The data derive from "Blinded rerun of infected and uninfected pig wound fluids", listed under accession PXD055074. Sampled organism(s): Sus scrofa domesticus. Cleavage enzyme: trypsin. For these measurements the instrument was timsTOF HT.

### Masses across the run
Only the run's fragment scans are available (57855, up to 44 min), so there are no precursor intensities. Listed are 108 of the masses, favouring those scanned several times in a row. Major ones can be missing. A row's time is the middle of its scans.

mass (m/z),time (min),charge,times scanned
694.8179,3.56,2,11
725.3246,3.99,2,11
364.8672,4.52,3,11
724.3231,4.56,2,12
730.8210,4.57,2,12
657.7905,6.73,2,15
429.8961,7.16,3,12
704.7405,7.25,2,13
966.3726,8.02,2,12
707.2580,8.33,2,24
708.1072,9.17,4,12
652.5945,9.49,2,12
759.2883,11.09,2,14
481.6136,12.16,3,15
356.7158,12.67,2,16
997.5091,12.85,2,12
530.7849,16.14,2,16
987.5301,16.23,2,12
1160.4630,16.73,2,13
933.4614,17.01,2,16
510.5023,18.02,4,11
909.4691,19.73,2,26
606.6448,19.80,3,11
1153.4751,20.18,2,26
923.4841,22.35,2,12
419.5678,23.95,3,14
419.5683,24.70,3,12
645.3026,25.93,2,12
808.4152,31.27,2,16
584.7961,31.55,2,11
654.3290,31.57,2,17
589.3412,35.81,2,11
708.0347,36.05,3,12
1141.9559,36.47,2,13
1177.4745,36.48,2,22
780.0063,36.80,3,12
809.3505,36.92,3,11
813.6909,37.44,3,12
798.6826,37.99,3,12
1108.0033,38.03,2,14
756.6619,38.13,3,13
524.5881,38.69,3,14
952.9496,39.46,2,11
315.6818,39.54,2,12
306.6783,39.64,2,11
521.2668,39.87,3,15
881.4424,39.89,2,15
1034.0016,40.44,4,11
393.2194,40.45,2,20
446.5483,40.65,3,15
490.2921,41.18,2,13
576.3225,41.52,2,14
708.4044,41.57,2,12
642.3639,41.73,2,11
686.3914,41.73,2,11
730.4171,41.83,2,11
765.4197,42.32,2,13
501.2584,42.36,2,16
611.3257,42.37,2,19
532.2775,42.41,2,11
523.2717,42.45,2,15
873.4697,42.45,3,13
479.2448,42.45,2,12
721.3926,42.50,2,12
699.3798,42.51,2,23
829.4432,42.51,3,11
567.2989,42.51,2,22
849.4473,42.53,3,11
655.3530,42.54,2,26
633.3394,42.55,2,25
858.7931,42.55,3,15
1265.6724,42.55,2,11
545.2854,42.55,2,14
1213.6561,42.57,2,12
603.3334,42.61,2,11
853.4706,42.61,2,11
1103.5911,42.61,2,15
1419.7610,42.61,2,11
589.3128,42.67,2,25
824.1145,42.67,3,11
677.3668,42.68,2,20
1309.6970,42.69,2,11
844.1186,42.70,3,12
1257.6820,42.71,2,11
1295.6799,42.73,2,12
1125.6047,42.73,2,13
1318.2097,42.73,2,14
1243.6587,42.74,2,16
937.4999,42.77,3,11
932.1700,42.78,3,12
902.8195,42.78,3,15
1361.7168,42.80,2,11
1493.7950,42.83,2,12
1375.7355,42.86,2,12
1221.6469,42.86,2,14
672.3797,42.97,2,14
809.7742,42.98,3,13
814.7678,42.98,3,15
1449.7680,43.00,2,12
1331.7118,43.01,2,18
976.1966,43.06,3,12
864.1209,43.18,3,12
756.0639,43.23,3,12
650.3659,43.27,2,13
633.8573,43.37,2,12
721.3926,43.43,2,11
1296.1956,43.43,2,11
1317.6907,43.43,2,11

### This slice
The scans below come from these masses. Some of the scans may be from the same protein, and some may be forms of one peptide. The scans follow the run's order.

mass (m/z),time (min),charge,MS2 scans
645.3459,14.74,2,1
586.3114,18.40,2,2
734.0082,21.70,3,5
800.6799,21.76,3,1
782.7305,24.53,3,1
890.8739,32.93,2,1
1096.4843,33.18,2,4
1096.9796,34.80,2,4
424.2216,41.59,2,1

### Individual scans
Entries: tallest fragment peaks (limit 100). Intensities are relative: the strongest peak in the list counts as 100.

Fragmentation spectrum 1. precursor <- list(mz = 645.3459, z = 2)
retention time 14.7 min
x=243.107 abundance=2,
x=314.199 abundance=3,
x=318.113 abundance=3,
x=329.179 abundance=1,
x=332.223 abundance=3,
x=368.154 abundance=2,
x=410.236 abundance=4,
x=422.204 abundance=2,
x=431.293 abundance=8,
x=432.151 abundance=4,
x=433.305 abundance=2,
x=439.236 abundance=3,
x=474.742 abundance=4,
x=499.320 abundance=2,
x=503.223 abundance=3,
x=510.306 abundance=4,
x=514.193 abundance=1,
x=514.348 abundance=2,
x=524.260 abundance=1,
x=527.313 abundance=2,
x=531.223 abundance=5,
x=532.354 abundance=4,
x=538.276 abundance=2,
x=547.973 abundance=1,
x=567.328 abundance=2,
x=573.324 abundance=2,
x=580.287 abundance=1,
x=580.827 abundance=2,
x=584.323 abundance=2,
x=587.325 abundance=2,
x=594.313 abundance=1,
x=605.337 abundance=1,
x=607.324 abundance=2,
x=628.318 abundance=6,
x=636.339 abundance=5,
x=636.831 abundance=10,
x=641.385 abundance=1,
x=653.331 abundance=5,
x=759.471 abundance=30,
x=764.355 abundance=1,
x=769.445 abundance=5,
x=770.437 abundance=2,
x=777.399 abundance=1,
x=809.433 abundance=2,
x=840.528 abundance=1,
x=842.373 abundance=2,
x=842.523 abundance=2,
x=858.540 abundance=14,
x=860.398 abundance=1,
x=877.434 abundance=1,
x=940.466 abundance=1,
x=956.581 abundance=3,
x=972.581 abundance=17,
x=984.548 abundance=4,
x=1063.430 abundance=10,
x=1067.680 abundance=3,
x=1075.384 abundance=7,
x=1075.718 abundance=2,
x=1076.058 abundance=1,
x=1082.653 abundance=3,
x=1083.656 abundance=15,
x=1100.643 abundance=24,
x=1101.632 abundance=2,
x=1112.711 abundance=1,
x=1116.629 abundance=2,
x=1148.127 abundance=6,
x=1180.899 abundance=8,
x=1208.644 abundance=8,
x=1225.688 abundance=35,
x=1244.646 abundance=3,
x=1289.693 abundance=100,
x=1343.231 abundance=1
Identified fragments:
* 332.223 = y3
* 431.293 = y4
* 532.354 = y5
* 759.471 = y7
* 858.540 = y8
* 972.581 = y9
* 1100.643 = y10
* 318.113 = b2
* 432.151 = b3
* 531.223 = b4
* 840.528 = y8-H2O
* 1082.653 = y10-H2O
* 368.154 = b3-CH4SO
* 514.193 = b4-NH3
* 842.373 = b7-NH3
* 940.466 = b8-H2O
* 636.339 = prec-H2O++
* 636.831 = prec-NH3++
* 1289.693 = prec
* 329.179 = int INT
Top hit: (+42.01)-M(+15.99)QNVINTVKGK
Estimated confidence: 0.99
Also possible: none
Source protein: Ubiquitin-like-conjugating enzyme ATG3 (A0A8D1NN60)

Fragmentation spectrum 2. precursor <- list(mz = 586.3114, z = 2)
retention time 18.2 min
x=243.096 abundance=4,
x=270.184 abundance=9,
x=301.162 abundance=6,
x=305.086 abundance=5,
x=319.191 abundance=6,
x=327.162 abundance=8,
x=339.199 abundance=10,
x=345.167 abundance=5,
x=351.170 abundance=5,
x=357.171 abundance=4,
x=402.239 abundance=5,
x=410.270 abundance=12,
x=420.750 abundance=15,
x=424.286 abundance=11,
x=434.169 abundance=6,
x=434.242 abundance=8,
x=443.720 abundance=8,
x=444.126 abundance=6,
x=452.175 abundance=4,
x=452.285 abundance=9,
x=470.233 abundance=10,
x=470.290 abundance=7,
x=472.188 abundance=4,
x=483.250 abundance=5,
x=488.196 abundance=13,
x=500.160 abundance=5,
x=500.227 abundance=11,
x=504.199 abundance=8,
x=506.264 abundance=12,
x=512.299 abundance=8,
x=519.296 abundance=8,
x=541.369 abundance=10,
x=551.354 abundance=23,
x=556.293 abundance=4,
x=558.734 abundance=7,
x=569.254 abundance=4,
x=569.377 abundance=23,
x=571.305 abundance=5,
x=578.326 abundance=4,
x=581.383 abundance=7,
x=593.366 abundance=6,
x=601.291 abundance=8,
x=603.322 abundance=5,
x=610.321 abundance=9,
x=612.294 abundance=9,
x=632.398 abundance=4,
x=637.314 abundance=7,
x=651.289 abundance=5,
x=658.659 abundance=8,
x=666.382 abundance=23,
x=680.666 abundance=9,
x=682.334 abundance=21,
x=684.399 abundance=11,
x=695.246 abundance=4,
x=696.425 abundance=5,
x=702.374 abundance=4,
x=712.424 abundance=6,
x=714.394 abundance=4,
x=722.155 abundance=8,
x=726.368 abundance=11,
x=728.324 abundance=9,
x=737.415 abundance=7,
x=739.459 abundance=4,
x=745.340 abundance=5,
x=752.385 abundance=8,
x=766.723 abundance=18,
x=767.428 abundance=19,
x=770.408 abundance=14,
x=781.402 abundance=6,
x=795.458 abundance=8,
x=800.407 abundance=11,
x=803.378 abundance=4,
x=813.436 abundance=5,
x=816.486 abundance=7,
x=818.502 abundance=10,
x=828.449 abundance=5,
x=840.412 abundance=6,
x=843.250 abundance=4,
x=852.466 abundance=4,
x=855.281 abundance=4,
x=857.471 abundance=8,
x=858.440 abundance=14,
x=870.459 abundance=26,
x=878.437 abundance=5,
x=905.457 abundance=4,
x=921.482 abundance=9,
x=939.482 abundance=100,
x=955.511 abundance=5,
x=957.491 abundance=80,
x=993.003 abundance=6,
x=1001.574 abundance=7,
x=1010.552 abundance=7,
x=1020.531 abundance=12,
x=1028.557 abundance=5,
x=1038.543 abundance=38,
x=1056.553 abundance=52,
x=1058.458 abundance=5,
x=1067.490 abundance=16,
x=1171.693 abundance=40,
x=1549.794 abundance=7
Identified fragments:
* 470.290 = b4
* 569.377 = b5
* 684.399 = b6
* 813.436 = b7
* 870.459 = b8
* 957.491 = b9
* 1056.553 = b10
* 470.233 = y5-H2O
* 339.199 = b3-H2O
* 452.285 = b4-H2O
* 551.354 = b5-H2O
* 666.382 = b6-H2O
* 939.482 = b9-H2O
* 1038.543 = b10-H2O
* 541.369 = a5
Top hit: EKVLVDEGSVP
Estimated confidence: 0.99
Also possible: none
Source protein: Lymphocyte-specific protein 1 (LSP1, A0A0B8S055)

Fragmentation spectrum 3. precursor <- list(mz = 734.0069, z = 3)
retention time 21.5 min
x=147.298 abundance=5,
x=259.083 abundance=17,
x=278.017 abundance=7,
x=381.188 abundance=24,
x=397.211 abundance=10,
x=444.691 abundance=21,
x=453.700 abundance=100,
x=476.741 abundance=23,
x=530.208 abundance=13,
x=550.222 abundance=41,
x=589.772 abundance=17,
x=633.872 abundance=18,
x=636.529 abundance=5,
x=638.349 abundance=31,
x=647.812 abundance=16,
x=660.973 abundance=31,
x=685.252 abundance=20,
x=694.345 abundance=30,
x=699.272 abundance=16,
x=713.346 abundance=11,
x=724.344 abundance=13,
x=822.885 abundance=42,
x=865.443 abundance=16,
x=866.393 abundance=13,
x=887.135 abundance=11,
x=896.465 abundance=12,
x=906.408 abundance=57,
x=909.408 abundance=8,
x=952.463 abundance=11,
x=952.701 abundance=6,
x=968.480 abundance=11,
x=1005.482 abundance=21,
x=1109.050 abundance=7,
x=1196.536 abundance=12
Identified fragments:
* 906.408 = y8
* 453.700 = y8++
* 1005.482 = y9
* 866.393 = y16++
* 865.443 = b8
* 952.463 = b9
* 397.211 = int PADL
* 530.208 = int PDTES
Top hit: EEIPPADLSDQVPDTESETK
Estimated confidence: 0.90
Also possible: none
Source protein: Complement C3 (C3, P01025)

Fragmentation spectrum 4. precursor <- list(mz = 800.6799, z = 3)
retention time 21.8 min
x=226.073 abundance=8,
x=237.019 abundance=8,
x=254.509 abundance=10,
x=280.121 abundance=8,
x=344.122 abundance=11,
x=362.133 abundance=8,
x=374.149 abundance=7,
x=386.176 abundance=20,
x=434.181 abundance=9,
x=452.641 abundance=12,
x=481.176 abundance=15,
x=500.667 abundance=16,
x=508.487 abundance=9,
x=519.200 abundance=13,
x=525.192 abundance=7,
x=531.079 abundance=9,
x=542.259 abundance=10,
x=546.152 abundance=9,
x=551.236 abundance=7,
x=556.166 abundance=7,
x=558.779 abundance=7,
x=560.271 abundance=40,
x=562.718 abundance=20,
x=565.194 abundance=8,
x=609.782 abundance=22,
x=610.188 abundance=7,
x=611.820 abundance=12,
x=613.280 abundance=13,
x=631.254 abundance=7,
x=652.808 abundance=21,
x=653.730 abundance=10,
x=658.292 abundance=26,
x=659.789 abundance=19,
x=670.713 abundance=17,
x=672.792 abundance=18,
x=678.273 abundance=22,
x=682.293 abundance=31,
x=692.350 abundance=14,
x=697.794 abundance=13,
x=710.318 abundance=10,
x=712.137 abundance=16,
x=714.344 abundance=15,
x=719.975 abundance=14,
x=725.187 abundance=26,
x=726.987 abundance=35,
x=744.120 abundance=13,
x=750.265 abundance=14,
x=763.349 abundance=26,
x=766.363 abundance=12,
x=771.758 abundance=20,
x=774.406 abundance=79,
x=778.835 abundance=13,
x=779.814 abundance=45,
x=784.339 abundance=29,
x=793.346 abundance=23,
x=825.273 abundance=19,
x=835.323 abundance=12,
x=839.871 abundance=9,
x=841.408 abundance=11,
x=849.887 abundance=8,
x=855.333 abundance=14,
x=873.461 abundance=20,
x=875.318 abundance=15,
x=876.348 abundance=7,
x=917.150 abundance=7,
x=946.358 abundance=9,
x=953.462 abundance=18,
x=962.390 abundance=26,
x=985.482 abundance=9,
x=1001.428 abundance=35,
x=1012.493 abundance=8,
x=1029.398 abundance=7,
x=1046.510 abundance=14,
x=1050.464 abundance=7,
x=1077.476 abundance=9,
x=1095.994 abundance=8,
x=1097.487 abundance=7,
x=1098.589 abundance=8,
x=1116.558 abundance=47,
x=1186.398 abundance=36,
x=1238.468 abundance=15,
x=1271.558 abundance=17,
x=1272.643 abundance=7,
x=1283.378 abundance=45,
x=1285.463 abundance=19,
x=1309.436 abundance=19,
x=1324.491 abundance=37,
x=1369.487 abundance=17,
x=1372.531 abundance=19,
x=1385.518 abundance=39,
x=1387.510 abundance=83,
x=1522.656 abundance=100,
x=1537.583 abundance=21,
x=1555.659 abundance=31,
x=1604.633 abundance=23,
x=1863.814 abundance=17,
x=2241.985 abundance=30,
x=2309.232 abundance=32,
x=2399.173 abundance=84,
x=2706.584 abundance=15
Identified fragments:
* 560.271 = y4
* 774.406 = y6
* 873.461 = y7
* 1116.558 = y9
* 558.779 = y9++
* 1272.643 = y11
* 2241.985 = y20
* 519.200 = b6
* 542.259 = y4-H2O
* 692.350 = y12-H2O++
* 766.363 = y13-NH3++
* 839.871 = y14-NH3++
* 1863.814 = y16-H2O
Top hit: SASGESGEM(+15.99)M(+15.99)EGVDQVTLYSYK
Estimated confidence: 0.90
Also possible: none
Source protein: Inter-alpha-trypsin inhibitor heavy chain H2 (A0A480SNX9)

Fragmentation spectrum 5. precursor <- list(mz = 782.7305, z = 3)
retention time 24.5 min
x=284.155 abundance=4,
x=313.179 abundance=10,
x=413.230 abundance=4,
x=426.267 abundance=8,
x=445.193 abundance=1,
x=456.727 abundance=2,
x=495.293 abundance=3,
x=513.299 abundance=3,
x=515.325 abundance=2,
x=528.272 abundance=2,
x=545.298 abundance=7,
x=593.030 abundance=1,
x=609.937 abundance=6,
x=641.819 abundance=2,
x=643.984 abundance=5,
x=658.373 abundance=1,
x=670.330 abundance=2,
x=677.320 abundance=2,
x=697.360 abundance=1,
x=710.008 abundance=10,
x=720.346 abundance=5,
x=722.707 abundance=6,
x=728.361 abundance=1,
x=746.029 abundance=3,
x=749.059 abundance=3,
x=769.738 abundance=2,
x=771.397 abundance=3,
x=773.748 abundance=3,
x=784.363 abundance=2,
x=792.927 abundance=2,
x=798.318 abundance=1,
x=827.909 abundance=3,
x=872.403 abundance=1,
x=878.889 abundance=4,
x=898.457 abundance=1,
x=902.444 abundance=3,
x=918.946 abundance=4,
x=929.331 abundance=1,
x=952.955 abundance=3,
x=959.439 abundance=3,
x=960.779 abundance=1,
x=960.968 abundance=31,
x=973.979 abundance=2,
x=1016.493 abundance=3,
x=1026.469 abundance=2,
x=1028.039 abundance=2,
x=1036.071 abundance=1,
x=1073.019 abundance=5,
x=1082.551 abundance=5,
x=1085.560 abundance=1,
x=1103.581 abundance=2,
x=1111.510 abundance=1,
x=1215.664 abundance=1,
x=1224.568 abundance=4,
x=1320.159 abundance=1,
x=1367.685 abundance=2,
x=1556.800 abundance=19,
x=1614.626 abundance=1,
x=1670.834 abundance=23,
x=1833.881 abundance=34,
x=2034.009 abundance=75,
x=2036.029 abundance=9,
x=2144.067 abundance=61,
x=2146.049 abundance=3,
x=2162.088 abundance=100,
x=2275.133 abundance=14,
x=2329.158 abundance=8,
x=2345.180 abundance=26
Identified fragments:
* 1215.664 = y11
* 1670.834 = y15
* 1833.881 = y16
* 960.968 = y17++
* 2034.009 = y18
* 2162.088 = y19
* 2275.133 = y20
* 426.267 = b4
* 513.299 = b5
* 1016.493 = b9
* 1556.800 = b14
* 1085.560 = y10-NH3
* 2144.067 = y19-H2O
* 1073.019 = y19-NH3++
* 495.293 = b5-H2O
* 827.909 = b15-NH3++
* 445.193 = int EDLS
* 697.360 = int PDRIQS
Top hit: AIQISYNPEDLSKPDRIQSAT
Estimated confidence: 0.90
Also possible: none
Source protein: Fibrinogen gamma chain (FGG, A0A8D1JIK3)

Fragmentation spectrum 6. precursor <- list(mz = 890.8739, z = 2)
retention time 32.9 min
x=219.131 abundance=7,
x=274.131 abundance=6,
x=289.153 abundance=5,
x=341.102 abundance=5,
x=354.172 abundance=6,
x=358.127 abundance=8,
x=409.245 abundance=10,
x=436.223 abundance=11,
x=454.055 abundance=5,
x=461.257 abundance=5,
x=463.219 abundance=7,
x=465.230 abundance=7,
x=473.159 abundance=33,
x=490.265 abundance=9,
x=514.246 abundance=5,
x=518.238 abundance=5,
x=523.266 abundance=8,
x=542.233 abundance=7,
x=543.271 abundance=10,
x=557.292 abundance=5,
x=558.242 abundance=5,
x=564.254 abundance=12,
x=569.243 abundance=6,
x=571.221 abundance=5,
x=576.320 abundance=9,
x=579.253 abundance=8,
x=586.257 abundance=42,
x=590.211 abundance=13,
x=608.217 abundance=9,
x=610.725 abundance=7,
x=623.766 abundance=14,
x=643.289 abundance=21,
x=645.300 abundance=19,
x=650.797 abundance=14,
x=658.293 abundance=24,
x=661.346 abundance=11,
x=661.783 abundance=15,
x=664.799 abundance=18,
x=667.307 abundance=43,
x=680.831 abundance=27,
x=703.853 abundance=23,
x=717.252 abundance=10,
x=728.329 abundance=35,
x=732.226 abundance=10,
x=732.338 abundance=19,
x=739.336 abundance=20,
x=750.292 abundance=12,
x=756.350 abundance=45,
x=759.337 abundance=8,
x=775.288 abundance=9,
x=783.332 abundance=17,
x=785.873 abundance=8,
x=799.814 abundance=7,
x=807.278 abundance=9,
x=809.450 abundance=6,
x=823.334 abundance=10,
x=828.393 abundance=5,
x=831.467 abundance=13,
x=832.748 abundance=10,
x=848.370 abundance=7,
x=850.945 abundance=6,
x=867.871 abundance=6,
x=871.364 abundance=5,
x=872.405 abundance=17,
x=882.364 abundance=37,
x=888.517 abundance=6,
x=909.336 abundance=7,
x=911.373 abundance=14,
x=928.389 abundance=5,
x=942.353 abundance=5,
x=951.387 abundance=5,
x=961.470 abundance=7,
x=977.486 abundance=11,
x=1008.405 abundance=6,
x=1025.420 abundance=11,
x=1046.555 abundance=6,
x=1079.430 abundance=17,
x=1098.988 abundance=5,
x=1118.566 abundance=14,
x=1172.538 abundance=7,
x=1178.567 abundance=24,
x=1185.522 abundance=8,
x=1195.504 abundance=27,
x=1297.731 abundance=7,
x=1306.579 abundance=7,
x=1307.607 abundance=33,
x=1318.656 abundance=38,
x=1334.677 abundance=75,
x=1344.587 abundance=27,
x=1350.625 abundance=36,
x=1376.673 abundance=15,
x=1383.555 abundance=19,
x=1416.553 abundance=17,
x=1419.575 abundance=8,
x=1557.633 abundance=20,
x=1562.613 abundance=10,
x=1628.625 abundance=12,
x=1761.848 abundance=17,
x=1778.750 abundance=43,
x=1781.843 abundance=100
Identified fragments:
* 219.131 = y2
* 1025.420 = y9
* 1195.504 = y11
* 358.127 = b3
* 473.159 = b4
* 586.257 = b5
* 756.350 = b7
* 871.364 = b8
* 928.389 = b9
* 1185.522 = b11
* 1562.613 = b14
* 463.219 = y4-H2O
* 341.102 = b3-NH3
* 739.336 = b7-NH3
* 911.373 = b9-NH3
* 882.364 = prec-NH3++
Top hit: DNQDLGLDGQEDDFTV
Estimated confidence: 0.55
Also possible: anything else (confidence 0.45)
Source protein: Serglycin (SRGN, A0A0B8RT48), if the peptide is right

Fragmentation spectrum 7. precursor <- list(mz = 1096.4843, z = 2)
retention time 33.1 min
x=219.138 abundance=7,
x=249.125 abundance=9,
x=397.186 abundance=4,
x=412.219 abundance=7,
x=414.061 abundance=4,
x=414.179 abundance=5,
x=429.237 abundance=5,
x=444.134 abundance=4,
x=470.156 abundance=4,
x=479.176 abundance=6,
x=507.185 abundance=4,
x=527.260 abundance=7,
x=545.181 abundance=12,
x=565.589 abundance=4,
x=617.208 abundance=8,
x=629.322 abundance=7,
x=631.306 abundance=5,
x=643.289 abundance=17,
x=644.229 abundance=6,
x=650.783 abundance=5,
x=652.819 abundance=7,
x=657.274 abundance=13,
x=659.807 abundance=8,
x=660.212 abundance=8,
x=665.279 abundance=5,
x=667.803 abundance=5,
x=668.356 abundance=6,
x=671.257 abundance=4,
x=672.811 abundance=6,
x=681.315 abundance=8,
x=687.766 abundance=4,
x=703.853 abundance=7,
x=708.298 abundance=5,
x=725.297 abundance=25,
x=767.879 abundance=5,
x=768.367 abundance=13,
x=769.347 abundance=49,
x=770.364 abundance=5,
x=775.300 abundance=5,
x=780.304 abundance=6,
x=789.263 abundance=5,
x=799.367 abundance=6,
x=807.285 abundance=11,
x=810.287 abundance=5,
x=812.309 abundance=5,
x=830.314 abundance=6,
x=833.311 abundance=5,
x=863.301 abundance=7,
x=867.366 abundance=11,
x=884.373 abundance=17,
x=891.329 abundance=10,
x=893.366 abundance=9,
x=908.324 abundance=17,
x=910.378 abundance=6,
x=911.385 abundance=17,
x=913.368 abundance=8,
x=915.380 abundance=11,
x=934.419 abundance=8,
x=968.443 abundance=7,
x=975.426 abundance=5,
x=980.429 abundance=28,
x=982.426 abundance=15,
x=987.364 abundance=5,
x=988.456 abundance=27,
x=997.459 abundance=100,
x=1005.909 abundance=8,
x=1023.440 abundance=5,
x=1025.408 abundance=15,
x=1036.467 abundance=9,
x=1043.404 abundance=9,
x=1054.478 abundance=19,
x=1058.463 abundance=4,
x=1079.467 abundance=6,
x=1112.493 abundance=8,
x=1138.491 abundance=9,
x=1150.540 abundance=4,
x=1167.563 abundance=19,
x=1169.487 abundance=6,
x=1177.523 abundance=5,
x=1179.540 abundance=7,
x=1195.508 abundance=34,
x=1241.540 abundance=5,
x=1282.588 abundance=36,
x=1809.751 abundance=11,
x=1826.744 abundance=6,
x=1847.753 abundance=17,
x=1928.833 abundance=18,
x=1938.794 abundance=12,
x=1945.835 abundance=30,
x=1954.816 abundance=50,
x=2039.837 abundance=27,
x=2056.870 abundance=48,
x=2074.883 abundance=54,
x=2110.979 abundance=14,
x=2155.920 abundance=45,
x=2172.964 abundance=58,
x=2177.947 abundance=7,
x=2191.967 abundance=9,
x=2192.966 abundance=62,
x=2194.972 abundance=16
Identified fragments:
* 725.297 = y6
* 910.378 = y8
* 1025.408 = y9
* 1138.491 = y10
* 1195.508 = y11
* 412.219 = b4
* 769.347 = b7
* 884.373 = b8
* 997.459 = b9
* 1054.478 = b10
* 1167.563 = b11
* 1282.588 = b12
* 2074.883 = b19
* 980.429 = b9-NH3
* 1036.467 = b10-H2O
* 1150.540 = b11-NH3
* 1809.751 = b17-NH3
* 2056.870 = b19-H2O
* 2191.967 = prec
* 479.176 = int DDFT
Top hit: NLPSDNQDLGLDGQEDDFTV
Estimated confidence: 0.99
Also possible: none
Source protein: Serglycin (SRGN, A0A0B8RT48)

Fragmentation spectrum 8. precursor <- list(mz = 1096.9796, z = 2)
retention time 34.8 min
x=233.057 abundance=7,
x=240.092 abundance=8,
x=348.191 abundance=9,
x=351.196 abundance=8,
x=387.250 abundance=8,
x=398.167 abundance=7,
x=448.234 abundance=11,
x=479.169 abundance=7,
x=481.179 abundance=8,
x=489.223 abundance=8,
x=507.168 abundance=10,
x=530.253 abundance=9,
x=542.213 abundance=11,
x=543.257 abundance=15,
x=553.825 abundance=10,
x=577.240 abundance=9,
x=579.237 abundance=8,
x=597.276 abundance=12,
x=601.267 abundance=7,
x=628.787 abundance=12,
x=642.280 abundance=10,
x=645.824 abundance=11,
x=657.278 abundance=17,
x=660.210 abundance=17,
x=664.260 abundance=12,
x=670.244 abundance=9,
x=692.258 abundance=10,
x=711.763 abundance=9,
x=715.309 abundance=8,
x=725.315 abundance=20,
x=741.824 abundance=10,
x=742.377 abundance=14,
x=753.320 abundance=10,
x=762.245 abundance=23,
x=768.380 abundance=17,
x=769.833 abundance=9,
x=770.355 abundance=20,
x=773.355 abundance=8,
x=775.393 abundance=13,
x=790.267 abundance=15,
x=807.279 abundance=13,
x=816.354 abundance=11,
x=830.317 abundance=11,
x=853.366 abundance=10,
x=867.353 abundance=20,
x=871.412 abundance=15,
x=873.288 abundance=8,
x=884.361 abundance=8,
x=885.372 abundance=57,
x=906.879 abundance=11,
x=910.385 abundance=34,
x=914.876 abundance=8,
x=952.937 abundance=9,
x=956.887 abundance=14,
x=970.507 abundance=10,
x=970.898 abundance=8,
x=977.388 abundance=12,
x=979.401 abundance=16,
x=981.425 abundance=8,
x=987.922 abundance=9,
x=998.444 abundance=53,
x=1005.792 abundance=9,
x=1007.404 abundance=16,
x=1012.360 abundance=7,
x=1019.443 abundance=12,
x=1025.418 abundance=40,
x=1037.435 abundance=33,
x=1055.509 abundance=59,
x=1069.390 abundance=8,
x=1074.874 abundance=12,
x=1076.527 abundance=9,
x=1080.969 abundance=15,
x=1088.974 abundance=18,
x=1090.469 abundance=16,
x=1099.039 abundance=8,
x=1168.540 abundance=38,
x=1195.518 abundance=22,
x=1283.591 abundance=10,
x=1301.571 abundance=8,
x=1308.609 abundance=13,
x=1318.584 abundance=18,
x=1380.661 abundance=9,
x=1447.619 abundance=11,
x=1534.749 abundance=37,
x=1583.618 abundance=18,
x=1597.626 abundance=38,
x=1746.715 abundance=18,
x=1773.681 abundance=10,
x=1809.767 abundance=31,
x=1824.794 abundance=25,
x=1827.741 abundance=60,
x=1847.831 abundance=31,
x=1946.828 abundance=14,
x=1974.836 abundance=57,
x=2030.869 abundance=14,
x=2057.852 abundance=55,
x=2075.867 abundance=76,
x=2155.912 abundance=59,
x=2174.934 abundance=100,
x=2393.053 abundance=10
Identified fragments:
* 725.315 = y6
* 853.366 = y7
* 910.385 = y8
* 1025.418 = y9
* 1195.518 = y11
* 1308.609 = y12
* 642.280 = b6
* 885.372 = b8
* 998.444 = b9
* 1168.540 = b11
* 1283.591 = b12
* 1827.741 = b17
* 1974.836 = b18
* 2075.867 = b19
* 348.191 = y3-H2O
* 1007.404 = y9-H2O
* 1946.828 = y18-H2O
* 753.320 = b7-NH3
* 867.353 = b8-H2O
* 981.425 = b9-NH3
* 1809.767 = b17-H2O
* 2057.852 = b19-H2O
Top hit: N(+0.98)LPSDNQDLGLDGQEDDFTV
Estimated confidence: 0.50
Also possible: NLPSDN(+0.98)QDLGLDGQEDDFTV (confidence 0.40); anything else (confidence 0.10)
Source protein: Serglycin (SRGN, A0A0B8RT48)

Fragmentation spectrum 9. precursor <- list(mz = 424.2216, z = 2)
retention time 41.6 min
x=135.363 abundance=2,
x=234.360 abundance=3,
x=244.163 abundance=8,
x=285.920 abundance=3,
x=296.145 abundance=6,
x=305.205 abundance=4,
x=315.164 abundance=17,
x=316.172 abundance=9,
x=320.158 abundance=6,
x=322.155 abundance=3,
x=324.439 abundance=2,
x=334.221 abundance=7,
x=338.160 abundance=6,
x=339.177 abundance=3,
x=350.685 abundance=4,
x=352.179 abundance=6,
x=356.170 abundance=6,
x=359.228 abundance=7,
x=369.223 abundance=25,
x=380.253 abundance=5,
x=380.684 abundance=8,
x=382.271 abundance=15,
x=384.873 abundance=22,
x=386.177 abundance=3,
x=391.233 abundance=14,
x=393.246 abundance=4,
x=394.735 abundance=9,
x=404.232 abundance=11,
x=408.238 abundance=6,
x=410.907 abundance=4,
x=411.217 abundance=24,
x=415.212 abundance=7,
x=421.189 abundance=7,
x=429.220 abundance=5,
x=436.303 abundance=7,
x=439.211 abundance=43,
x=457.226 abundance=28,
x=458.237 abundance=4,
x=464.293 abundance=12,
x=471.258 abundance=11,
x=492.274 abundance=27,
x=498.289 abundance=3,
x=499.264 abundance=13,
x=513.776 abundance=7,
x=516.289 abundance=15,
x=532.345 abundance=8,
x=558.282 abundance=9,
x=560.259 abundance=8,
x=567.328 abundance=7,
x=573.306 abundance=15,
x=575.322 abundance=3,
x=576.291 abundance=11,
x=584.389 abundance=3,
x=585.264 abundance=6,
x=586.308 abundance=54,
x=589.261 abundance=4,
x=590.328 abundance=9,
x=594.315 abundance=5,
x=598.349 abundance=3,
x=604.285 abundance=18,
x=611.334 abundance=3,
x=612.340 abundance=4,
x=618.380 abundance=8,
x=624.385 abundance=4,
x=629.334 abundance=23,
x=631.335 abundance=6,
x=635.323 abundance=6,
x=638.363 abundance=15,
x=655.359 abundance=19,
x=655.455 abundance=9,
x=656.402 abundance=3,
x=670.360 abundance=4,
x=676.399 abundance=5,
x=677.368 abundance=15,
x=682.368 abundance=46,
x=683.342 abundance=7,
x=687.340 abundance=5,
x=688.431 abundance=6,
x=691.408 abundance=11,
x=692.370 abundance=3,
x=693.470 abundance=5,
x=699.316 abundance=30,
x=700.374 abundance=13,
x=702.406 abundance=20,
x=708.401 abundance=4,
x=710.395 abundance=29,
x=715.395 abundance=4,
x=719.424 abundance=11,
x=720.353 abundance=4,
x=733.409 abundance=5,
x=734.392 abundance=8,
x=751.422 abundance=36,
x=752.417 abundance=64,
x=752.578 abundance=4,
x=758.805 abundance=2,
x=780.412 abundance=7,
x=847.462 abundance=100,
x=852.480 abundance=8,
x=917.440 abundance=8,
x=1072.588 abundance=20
Identified fragments:
* 244.163 = y2
* 391.233 = y3
* 492.274 = y4
* 629.334 = y5
* 700.374 = y6
* 350.685 = y6++
* 356.170 = b3
* 457.226 = b4
* 604.285 = b5
* 611.334 = y5-H2O
* 682.368 = y6-H2O
* 338.160 = b3-H2O
* 439.211 = b4-H2O
* 683.342 = b6-H2O
* 429.220 = a4
* 576.291 = a5
* 415.212 = prec-H2O++
Top hit: FAHTFPK
Estimated confidence: 0.98
Also possible: none
Source protein: Histidine-rich glycoprotein (A0A8D1ISJ5)

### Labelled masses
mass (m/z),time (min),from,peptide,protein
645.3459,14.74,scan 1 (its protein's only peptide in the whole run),(+42.01)-M(+15.99)QNVINTVKGK,Ubiquitin-like-conjugating enzyme ATG3 (A0A8D1NN60) (rests on one peptide)
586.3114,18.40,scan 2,EKVLVDEGSVP,LSP1
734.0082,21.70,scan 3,EEIPPADLSDQVPDTESETK,C3
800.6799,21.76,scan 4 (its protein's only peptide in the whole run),SASGESGEM(+15.99)M(+15.99)EGVDQVTLYSYK,Inter-alpha-trypsin inhibitor heavy chain H2 (A0A480SNX9) (rests on one peptide)
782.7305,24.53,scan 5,AIQISYNPEDLSKPDRIQSAT,FGG
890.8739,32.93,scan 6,DNQDLGLDGQEDDFTV (uncertain),"SRGN, if the peptide is right"
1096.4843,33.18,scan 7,NLPSDNQDLGLDGQEDDFTV,SRGN
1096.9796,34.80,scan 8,N(+0.98)LPSDNQDLGLDGQEDDFTV (site uncertain),SRGN
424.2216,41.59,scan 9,FAHTFPK,Histidine-rich glycoprotein (A0A8D1ISJ5)